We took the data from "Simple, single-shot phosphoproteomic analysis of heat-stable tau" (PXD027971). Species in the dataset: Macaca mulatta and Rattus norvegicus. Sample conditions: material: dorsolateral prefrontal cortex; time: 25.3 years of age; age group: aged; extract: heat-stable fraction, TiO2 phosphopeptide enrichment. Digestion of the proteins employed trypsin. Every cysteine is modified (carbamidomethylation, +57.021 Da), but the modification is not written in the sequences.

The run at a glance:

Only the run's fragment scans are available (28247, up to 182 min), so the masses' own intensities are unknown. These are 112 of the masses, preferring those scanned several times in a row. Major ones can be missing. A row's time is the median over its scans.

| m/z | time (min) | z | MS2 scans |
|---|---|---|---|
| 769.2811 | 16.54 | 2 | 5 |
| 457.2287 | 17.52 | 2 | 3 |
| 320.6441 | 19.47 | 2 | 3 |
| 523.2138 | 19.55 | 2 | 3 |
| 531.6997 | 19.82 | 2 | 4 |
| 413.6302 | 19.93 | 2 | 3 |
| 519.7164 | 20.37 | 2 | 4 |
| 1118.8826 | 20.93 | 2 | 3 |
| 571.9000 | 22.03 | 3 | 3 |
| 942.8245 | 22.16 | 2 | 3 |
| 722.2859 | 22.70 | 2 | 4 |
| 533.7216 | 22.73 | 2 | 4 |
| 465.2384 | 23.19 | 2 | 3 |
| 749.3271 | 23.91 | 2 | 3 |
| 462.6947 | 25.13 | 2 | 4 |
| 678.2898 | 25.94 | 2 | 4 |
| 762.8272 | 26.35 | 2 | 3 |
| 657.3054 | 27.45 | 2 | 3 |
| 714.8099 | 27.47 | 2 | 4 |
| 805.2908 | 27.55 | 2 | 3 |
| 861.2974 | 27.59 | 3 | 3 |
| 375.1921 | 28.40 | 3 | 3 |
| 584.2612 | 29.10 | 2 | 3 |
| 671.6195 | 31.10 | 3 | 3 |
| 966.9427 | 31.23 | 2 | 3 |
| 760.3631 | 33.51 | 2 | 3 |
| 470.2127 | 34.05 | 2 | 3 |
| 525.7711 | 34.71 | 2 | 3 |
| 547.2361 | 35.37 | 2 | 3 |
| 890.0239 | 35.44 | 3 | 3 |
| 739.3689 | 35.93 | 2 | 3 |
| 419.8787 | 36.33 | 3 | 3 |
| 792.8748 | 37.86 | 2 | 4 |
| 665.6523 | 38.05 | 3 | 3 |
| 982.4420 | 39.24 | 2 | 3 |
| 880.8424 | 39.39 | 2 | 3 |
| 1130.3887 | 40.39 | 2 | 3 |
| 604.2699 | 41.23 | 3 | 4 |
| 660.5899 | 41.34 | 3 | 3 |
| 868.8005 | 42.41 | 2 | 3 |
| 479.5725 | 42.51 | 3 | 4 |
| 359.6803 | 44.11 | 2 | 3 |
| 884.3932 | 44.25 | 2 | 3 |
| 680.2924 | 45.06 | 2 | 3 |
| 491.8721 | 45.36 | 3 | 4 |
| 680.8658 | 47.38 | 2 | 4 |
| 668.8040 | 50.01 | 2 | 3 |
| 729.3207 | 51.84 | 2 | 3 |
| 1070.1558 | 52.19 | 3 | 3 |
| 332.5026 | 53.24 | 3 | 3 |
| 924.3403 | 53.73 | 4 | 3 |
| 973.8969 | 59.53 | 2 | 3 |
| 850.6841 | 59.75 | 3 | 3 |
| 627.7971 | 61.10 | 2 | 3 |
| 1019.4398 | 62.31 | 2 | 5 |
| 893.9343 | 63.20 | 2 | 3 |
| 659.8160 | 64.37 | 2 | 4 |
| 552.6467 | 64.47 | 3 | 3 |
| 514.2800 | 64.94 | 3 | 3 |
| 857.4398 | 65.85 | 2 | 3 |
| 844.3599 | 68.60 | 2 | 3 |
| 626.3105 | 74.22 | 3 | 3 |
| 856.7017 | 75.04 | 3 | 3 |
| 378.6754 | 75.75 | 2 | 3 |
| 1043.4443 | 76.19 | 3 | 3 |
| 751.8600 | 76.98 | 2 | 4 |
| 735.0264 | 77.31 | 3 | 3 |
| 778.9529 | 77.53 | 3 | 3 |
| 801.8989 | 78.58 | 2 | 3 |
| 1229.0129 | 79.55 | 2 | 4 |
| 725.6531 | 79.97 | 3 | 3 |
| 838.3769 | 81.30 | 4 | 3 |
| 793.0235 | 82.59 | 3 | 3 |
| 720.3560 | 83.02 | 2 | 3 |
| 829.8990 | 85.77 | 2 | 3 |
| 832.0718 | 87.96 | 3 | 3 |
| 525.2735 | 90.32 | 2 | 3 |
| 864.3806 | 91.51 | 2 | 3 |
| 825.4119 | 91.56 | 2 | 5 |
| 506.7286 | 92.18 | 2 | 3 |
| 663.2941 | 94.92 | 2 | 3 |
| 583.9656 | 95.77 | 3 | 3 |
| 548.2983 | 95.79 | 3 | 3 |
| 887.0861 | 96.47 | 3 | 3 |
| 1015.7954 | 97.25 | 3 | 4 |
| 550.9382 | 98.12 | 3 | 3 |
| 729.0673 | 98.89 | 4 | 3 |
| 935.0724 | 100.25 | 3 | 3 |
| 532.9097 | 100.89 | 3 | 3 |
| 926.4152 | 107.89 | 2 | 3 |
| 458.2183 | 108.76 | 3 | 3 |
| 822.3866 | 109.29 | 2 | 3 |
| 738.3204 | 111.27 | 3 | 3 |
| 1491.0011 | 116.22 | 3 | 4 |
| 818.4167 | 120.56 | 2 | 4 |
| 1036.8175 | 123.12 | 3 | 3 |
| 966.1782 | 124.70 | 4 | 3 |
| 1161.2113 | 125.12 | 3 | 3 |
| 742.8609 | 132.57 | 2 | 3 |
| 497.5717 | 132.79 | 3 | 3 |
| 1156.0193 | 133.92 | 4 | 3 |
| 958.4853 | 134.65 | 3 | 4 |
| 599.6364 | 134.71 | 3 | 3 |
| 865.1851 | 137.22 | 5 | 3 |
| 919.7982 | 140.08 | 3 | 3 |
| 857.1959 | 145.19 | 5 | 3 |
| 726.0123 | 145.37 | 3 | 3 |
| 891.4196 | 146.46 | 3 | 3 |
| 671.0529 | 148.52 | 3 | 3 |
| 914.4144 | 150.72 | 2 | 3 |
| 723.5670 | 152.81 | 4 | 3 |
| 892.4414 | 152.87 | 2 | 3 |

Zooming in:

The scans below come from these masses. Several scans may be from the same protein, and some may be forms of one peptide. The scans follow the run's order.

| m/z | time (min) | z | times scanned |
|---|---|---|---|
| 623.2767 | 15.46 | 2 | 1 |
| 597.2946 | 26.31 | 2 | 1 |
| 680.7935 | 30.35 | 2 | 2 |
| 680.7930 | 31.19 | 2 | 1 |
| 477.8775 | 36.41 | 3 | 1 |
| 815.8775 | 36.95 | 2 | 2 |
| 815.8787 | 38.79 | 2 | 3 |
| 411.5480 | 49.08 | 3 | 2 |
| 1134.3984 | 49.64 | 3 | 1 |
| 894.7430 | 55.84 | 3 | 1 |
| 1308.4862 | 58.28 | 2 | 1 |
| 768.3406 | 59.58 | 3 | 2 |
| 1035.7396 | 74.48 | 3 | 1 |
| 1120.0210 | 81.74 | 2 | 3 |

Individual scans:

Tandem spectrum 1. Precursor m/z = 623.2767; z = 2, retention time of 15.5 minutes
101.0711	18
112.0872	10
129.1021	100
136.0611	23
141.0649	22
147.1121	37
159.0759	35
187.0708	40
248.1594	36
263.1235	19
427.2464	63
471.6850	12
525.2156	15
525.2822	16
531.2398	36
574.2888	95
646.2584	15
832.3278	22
Annotated peaks: nothing assigned
Possible sequences: no confident match

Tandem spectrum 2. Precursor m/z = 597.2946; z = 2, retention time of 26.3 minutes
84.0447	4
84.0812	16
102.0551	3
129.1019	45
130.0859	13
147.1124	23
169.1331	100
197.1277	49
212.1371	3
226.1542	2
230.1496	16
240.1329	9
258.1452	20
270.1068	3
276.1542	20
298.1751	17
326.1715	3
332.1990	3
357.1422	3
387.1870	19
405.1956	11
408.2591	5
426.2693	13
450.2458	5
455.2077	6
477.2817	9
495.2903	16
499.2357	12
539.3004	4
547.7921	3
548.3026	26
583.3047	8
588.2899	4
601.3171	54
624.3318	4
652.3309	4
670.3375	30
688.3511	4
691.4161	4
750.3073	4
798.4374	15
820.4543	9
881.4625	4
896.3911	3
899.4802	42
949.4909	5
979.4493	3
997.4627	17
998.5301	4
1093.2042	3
Annotated peaks: y1 147.1124, y2 276.1542, y3 405.1956, y5 601.3171, y8 997.4627, y8++ 499.2357, b2 197.1277, b3 298.1751, b4 426.2693, y1-H2O 129.1019, y1-NH3 130.0859, y2-H2O 258.1452, y3-H2O 387.1870, y5-H2O 583.3047, y6-H3PO4 670.3375, y6-H2O 750.3073, y7-H3PO4 798.4374, y8-H3PO4 899.4802, y8-H2O 979.4493, y8-H3PO4++ 450.2458, b4-H2O 408.2591, b5-H3PO4 495.2903, b7-H3PO4 691.4161, b8-H3PO4 820.4543, b9-H3PO4 949.4909, a2 169.1331, precursor-H3PO4++ 548.3026, precursor-H2O++ 588.2899, internal-TK-H2O 212.1371, internal-TK 230.1496, internal-PVE 326.1715, imm. E-H2O 84.0447, imm. K-NH3 84.0812, imm. E 102.0551
Possible sequences:
  PVTKS[+79.9663]PVEEK [99%]

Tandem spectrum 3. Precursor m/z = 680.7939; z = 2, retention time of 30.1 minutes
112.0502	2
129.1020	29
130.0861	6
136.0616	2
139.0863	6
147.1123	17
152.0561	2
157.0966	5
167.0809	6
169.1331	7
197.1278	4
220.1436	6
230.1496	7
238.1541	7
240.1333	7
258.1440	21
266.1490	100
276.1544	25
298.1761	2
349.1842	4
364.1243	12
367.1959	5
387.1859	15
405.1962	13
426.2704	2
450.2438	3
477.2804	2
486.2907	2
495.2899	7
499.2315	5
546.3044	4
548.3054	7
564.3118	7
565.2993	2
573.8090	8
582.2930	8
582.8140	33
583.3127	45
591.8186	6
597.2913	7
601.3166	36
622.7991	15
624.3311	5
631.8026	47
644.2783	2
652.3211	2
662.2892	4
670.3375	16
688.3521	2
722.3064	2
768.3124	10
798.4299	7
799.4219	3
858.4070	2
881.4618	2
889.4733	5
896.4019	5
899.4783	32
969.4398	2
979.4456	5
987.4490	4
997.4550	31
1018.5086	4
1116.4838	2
Compared with scan 2, this peptide measures about 167.00 Da heavier. Recurring here: scan 2's y1, y2, y3, y5, y8 and y8++. Moved by the same mass: scan 2's b2 to 364.1243 (b3 here).
Annotated peaks: y1 147.1123, y2 276.1544, y3 405.1962, y5 601.3166, y6 768.3124, y7 896.4019, y8 997.4550, y8++ 499.2315, y10++ 597.2913, b3 364.1243, y1-H2O 129.1020, y1-NH3 130.0861, y2-H2O 258.1440, y3-H2O 387.1859, y6-H3PO4 670.3375, y7-H3PO4 798.4299, y8-H3PO4 899.4783, y8-H2O 979.4456, y8-H3PO4++ 450.2438, y10-H3PO4++ 548.3054, b2-H3PO4 167.0809, b3-H3PO4 266.1490, b4-H3PO4 367.1959, b5-H3PO4 495.2899, b6-H3PO4 662.2892, b8-H3PO4 858.4070, b9-H3PO4 987.4490, b10-H3PO4 1116.4838, precursor-H3PO4++ 631.8026, internal-PV-CO 169.1331, internal-PV 197.1278, internal-TK 230.1496, internal-PVT 298.1761, internal-PVTK 426.2704
Possible sequences:
  S[+79.9663]PVTKS[+79.9663]PVEEK [99%]

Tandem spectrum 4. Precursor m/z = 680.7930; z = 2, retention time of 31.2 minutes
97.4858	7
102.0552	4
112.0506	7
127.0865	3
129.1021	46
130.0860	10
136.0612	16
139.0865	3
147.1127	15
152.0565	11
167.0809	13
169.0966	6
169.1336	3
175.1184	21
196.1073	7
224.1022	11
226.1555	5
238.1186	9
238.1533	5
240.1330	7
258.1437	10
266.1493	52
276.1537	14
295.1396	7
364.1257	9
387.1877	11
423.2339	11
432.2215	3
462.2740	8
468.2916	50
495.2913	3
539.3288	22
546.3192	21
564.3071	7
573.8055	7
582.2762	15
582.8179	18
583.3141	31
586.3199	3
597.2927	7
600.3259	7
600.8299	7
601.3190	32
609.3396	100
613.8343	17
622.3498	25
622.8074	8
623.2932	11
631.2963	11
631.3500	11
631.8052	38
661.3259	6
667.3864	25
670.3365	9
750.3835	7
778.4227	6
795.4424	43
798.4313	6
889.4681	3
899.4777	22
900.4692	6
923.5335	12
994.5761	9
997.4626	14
The same precursor as scan 3. Recurring here: that scan's b3, y1, y2, y5, y8 and y10++.
Annotated peaks: y1 147.1127, y2 276.1537, y5 601.3190, y8 997.4626, y10++ 597.2927, b3 364.1257, y1-H2O 129.1021, y1-NH3 130.0860, y2-H2O 258.1437, y3-H2O 387.1877, y6-H3PO4 670.3365, y7-H3PO4 798.4313, y8-H3PO4 899.4777, b2-H3PO4 167.0809, b3-H3PO4 266.1493, b5-H3PO4 495.2913, precursor-H3PO4++ 631.8052, imm. E 102.0552
Possible sequences:
  S[+79.9663]PVTKS[+79.9663]PVEEK [99%]

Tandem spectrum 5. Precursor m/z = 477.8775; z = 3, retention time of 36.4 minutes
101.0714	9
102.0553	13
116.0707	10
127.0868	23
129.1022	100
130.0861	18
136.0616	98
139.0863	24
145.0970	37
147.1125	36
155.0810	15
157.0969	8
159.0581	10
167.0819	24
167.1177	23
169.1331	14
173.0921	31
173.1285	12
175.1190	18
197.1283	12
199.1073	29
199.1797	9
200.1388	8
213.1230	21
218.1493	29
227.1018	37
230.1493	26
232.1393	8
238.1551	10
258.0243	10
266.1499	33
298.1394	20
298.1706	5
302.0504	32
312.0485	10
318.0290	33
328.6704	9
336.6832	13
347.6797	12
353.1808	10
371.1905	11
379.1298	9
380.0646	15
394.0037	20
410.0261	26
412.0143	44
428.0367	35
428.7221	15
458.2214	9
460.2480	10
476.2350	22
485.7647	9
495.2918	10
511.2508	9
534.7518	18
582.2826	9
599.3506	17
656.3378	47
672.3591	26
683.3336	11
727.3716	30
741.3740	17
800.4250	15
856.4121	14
Annotated peaks: y1 147.1125, y2 218.1493, y4 476.2350, y6 672.3591, y6++ 336.6832, y9++ 534.7518, y1-H2O 129.1022, y1-NH3 130.0861, y2-H2O 200.1388, y4-H2O 458.2214, y7-H3PO4 741.3740, y7-H3PO4++ 371.1905, y9-H3PO4++ 485.7647, b2-H3PO4 167.0819, b3-H3PO4 266.1499, b5-H3PO4 495.2918, imm. E 102.0553
Possible sequences:
  S[+79.9663]PVTKS[+79.9663]PVEEAK [99%]

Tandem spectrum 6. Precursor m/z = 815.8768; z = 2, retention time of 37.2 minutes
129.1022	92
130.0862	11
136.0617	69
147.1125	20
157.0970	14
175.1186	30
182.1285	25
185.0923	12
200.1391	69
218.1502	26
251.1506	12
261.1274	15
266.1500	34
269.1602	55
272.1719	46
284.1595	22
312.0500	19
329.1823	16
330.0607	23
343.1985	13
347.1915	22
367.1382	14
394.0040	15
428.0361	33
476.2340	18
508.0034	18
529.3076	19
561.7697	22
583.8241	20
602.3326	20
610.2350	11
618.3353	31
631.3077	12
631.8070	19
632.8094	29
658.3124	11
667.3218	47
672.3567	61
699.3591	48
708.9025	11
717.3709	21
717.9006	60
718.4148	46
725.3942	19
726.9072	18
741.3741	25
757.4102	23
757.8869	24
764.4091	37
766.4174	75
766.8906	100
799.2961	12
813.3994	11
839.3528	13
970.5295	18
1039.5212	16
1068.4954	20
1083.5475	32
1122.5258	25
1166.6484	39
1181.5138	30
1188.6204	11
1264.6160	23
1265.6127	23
Relative to scan 5, the neutral mass is about 199.13 Da heavier. Shared peaks include scan 5's y1, y2, y4 and y6.
Annotated peaks: y1 147.1125, y2 218.1502, y3 347.1915, y4 476.2340, y6 672.3567, y7 839.3528, y9 1068.4954, y11 1264.6160, y11++ 632.8094, b2 200.1391, b3 367.1382, y1-H2O 129.1022, y1-NH3 130.0862, y3-H2O 329.1823, y7-H3PO4 741.3741, y11-H3PO4 1166.6484, y11-H3PO4++ 583.8241, y12-H3PO4++ 667.3218, b2-H2O 182.1285, b3-H3PO4 269.1602, b12-H3PO4++ 658.3124, precursor-H3PO4++ 766.8906, y11 isotope 1265.6127
Possible sequences:
  AKS[+79.9663]PVTKS[+79.9663]PVEEAK [99%]

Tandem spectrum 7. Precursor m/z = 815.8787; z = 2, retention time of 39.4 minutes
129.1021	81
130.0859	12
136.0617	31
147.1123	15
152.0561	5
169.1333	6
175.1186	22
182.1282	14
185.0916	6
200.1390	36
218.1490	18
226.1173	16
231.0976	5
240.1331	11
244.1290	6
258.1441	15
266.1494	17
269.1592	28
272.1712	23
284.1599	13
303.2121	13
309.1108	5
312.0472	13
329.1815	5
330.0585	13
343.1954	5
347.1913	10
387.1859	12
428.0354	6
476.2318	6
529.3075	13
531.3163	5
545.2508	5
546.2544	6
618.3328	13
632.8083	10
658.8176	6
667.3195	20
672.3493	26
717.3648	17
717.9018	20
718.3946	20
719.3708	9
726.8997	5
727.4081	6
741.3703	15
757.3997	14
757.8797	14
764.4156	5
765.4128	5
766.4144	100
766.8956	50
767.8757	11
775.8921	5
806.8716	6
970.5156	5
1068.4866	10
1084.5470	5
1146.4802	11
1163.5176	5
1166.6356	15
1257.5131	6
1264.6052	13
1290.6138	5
The same precursor as scan 6, but 2 min later. The peaks in common include scan 6's y1, y2, y3, y4, y6, y9, y11 and y11++.
Annotated peaks: y1 147.1123, y2 218.1490, y3 347.1913, y4 476.2318, y6 672.3493, y9 1068.4866, y11 1264.6052, y11++ 632.8083, b2 200.1390, y1-H2O 129.1021, y1-NH3 130.0859, y3-H2O 329.1815, y7-H3PO4 741.3703, y9-H3PO4 970.5156, y11-H3PO4 1166.6356, y12-H3PO4++ 667.3195, b2-H2O 182.1282, b3-H3PO4 269.1592, b5-H2O 545.2508, precursor-H3PO4++ 766.8956, precursor-H2O++ 806.8716
Possible sequences:
  AKS[+79.9663]PVTKS[+79.9663]PVEEAK [98%]

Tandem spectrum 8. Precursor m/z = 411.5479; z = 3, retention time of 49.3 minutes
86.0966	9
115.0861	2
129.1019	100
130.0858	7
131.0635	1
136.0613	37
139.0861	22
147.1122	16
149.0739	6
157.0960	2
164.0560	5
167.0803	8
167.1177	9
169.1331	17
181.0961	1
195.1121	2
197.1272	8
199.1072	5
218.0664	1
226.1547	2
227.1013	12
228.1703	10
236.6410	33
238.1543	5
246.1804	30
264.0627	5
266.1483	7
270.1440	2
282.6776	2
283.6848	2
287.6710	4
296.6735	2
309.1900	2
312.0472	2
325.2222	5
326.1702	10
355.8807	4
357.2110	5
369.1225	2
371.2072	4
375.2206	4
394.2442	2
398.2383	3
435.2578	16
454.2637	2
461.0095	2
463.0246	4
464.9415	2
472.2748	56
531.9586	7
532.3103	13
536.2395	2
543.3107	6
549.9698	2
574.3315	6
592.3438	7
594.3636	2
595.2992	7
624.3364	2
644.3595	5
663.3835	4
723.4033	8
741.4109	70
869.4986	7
Annotated peaks: y1 147.1122, y2 246.1804, y3 375.2206, y4 472.2748, y4++ 236.6410, y5 543.3107, y6 644.3595, y7 741.4109, y7++ 371.2072, y8 869.4986, y8++ 435.2578, y10+++ 355.8807, y1-H2O 129.1019, y1-NH3 130.0858, y2-H2O 228.1703, y3-H2O 357.2110, y4-H2O 454.2637, y7-H2O 723.4033, b2-H3PO4 167.0803, b3-H3PO4 266.1483, b4-H3PO4 394.2442, b6-H3PO4 592.3438, b6-H3PO4++ 296.6735, b7-H3PO4 663.3835, internal-PV-CO 169.1331, internal-PT-H2O 181.0961, internal-PV 197.1272, internal-PT 199.1072, internal-KP 226.1547, internal-PE 227.1013, internal-PTA 270.1440, internal-PVK 325.2222, internal-PEV 326.1702, internal-KPTA 398.2383
Possible sequences:
  S[+79.9663]PVKPTAPEVK [99%]

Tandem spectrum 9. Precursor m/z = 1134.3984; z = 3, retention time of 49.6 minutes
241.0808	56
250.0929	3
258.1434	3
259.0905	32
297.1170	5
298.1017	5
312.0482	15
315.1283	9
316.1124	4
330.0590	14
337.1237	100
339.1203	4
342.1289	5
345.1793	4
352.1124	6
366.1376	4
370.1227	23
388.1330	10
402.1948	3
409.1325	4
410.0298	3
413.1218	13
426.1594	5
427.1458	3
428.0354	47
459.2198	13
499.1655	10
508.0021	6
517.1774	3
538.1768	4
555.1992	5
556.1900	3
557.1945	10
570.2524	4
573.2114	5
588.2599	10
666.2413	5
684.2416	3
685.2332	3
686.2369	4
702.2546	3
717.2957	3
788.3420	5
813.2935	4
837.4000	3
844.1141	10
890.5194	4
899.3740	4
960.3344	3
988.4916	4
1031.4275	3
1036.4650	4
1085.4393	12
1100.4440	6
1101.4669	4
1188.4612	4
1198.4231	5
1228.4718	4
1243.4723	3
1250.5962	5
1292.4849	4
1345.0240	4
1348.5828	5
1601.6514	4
Annotated peaks: y5 557.1945, y6 686.2369, b2 259.0905, b3 388.1330, b4 517.1774, b6 702.2546, b8 960.3344, y2-H2O 258.1434, y3-H3PO4 345.1793, y4-H3PO4 402.1948, y5-H3PO4 459.2198, y6-H3PO4 588.2599, y7-H3PO4 717.2957, y8-H3PO4 788.3420, y10-H3PO4 1031.4275, y11-H3PO4 1198.4231, b2-H2O 241.0808, b3-H2O 370.1227, b4-H2O 499.1655, b5-H2O 556.1900, b6-H2O 684.2416, b6-NH3 685.2332, b7-H2O 813.2935, internal-EGQ-H2O 297.1170, internal-EEG-H2O 298.1017, internal-EGQ 315.1283, internal-EEG 316.1124
Possible sequences:
  EEEEGQEEEEEEEDEGAKS[+79.9663]DQAEEGGS[+79.9663]EK [90%]

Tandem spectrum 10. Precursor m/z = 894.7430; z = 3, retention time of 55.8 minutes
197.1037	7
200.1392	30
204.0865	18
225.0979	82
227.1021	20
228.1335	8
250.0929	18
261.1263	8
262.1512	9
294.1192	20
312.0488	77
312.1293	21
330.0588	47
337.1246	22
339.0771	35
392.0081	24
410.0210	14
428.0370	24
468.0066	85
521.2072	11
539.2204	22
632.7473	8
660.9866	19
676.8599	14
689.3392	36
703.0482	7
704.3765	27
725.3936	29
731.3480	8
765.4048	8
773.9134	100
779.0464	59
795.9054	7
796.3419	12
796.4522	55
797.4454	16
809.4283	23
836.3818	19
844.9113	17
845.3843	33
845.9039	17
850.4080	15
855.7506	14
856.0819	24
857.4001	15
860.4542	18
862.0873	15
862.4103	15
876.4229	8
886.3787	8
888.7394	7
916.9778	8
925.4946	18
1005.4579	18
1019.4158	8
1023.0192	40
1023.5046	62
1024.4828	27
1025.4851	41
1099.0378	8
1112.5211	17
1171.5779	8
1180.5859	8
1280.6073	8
Annotated peaks: nothing assigned
Possible sequences: unassigned

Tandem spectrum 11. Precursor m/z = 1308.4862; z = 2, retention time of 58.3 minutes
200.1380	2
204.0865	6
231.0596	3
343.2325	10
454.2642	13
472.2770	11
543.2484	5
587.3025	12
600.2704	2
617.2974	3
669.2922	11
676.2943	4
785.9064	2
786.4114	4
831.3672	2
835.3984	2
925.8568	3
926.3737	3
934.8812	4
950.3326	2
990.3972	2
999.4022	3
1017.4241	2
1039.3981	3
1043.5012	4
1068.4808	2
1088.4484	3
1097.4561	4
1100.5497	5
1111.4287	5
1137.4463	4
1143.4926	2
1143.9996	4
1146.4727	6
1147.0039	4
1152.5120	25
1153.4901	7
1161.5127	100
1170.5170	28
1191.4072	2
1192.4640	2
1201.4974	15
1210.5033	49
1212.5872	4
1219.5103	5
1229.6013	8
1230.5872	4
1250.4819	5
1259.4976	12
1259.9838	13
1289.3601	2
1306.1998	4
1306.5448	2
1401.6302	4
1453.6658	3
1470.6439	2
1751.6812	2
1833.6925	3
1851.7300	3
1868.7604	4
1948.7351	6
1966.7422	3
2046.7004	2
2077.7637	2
Annotated peaks: y3 343.2325, y4 472.2770, y5 587.3025, y7 831.3672, y9 1100.5497, y10 1229.6013, y12 1401.6302, b5 543.2484, b6 600.2704, y4-H2O 454.2642, y10-NH3 1212.5872, y13-H3PO4 1470.6439, y16-H3PO4 1751.6812, b7-H3PO4 669.2922, b10-H3PO4 950.3326, b13-H3PO4 1289.3601, b19-H3PO4 2046.7004, precursor-H3PO4++ 1259.4976
Possible sequences:
  GEAERGS[+79.9663]GGS[+79.9663]S[+79.9663]GDELREDDEPVK [98%]

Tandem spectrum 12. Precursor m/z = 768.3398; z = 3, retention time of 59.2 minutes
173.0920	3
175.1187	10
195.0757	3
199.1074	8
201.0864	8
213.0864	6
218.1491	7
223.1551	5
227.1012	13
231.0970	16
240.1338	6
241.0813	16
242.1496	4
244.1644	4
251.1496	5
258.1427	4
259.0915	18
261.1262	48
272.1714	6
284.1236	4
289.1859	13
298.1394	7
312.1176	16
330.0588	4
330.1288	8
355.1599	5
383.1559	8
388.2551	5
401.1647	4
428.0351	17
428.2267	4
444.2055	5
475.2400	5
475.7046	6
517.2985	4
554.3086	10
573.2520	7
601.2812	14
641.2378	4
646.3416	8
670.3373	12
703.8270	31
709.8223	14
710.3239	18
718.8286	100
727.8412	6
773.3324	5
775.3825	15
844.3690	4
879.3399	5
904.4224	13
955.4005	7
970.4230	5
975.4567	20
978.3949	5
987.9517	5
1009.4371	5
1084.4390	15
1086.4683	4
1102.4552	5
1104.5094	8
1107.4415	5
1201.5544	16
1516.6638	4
Annotated peaks: y2 218.1491, y3 289.1859, y4 388.2551, y5 517.2985, y6 646.3416, y7 775.3825, y8 904.4224, y9 975.4567, y10 1104.5094, y11 1201.5544, y11++ 601.2812, y14 1516.6638, b2 259.0915, b3 330.1288, b4 401.1647, b8 844.3690, b10 1102.4552, y8-NH3++ 444.2055, b2-H2O 241.0813, b3-H2O 312.1176, b4-H2O 383.1559, b6-H2O 641.2378, b9-H2O 955.4005, b10-H2O 1084.4390, a2 231.0970, internal-VAA 242.1496, internal-PEA 298.1394
Possible sequences:
  EEAAEEKGEEPEAEEEEVAAK [99%]

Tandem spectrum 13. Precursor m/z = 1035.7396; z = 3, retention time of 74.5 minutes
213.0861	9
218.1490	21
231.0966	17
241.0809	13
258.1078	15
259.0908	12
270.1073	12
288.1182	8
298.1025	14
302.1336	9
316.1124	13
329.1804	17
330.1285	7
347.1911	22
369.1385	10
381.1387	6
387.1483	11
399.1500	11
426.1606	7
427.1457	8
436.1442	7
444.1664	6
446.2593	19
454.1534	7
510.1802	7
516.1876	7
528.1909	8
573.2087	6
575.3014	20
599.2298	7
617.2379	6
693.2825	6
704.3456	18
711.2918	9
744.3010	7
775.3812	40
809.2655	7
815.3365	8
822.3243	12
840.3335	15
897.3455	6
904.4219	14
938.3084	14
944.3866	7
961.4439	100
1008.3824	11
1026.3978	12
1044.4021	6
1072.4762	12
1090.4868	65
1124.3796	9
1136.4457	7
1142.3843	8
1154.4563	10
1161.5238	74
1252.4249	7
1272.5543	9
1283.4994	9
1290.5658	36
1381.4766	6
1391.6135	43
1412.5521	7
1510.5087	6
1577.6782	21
Annotated peaks: y2 218.1490, y3 347.1911, y4 446.2593, y5 575.3014, y6 704.3456, y7 775.3812, y8 904.4219, y9 961.4439, y10 1090.4868, y11 1161.5238, y12 1290.5658, y13 1391.6135, y15 1577.6782, b10 1142.3843, y3-H2O 329.1804, y10-H2O 1072.4762, y12-H2O 1272.5543, b7-H2O 809.2655, b8-H2O 938.3084, b10-H3PO4 1044.4021, b10-H2O 1124.3796, b11-H2O 1252.4249, b12-H2O 1381.4766, b13-H2O 1510.5087, internal-ET-H2O 213.0861, internal-ET 231.0966, internal-EE-H2O 241.0809, internal-EQ 258.1078, internal-EE 259.0908, internal-GET-H2O 270.1073, internal-GET 288.1182, internal-EEG-H2O 298.1025, internal-TEA 302.1336, internal-EEG 316.1124, internal-EAE 330.1285, internal-EQE-H2O 369.1385, internal-EQE 387.1483
Possible sequences:
  EGSS[+79.9663]EKEEGEQEEGETEAEGEAEEVEAK [55%]
  EGS[+79.9663]SEKEEGEQEEGETEAEGEAEEVEAK [40%]
The doubt is over which residue is modified.

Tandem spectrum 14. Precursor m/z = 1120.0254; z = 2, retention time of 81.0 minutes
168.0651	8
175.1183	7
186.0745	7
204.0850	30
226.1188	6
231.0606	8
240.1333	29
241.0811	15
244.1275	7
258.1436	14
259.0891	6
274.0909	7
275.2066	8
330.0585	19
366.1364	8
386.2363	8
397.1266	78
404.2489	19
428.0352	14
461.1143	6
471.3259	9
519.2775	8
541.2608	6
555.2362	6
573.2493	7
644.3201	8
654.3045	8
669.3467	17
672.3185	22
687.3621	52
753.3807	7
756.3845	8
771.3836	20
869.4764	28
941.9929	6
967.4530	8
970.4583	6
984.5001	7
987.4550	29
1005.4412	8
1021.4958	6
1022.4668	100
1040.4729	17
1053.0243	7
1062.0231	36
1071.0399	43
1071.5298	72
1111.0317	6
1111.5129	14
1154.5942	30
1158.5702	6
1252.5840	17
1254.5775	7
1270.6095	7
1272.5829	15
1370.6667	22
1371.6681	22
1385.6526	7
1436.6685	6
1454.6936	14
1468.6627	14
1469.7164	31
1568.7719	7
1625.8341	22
Annotated peaks: y2 275.2066, y3 404.2489, y4 519.2775, y6 687.3621, y8 967.4530, y11 1252.5840, y13 1468.6627, b2 259.0891, b5 573.2493, b6 672.3185, b7 771.3836, b9 987.4550, b12 1272.5829, b13 1385.6526, y3-H2O 386.2363, y6-H2O 669.3467, y7-H3PO4 756.3845, y8-H3PO4 869.4764, y9-H3PO4 984.5001, y11-H3PO4 1154.5942, y13-H3PO4 1370.6667, y16-H3PO4 1625.8341, y18-H3PO4++ 941.9929, b2-H2O 241.0811, b5-H2O 555.2362, b6-H2O 654.3045, b7-H2O 753.3807, b12-H2O 1254.5775, b14-H3PO4 1454.6936, a6 644.3201, precursor-H3PO4++ 1071.0399, precursor-H2O++ 1111.0317, precursor-NH3++ 1111.5129, internal-EK-H2O 240.1333, internal-EK 258.1436, internal-PADEK 541.2608, y13-H3PO4 isotope 1371.6681
Possible sequences:
  EEEKGVVTN[+0.9840]GLDLS[+79.9663]PADEKK [90%]

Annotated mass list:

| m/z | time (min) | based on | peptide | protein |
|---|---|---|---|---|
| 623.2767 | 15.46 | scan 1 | not assigned | - |
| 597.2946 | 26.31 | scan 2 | PVTKS[+79.9663]PVEEK | NEFM |
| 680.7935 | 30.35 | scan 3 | S[+79.9663]PVTKS[+79.9663]PVEEK | NEFM |
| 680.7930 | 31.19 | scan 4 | S[+79.9663]PVTKS[+79.9663]PVEEK | NEFM |
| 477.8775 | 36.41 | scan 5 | S[+79.9663]PVTKS[+79.9663]PVEEAK | NEFM |
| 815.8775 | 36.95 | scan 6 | AKS[+79.9663]PVTKS[+79.9663]PVEEAK | NEFM |
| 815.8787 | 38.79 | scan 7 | AKS[+79.9663]PVTKS[+79.9663]PVEEAK | NEFM |
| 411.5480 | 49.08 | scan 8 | S[+79.9663]PVKPTAPEVK | NEFM |
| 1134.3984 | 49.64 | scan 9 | EEEEGQEEEEEEEDEGAKS[+79.9663]DQAEEGGS[+79.9663]EK | NEFM |
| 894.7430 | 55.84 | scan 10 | not assigned | - |
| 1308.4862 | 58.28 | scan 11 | GEAERGS[+79.9663]GGS[+79.9663]S[+79.9663]GDELREDDEPVK | HDGFRP2 |
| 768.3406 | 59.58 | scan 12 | EEAAEEKGEEPEAEEEEVAAK | NEFM |
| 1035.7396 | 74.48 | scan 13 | EGSS[+79.9663]EKEEGEQEEGETEAEGEAEEVEAK (site uncertain) | a variant or close relative of NEFM |
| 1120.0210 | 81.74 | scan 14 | EEEKGVVTN[+0.9840]GLDLS[+79.9663]PADEKK | NEFM |

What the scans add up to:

- Scans 2, 3, 4, 5, 6, 7, 8, 9, 12, 13 and 14: 9 peptides of Neurofilament medium polypeptide (NEFM, F6XT64) or of its close relatives.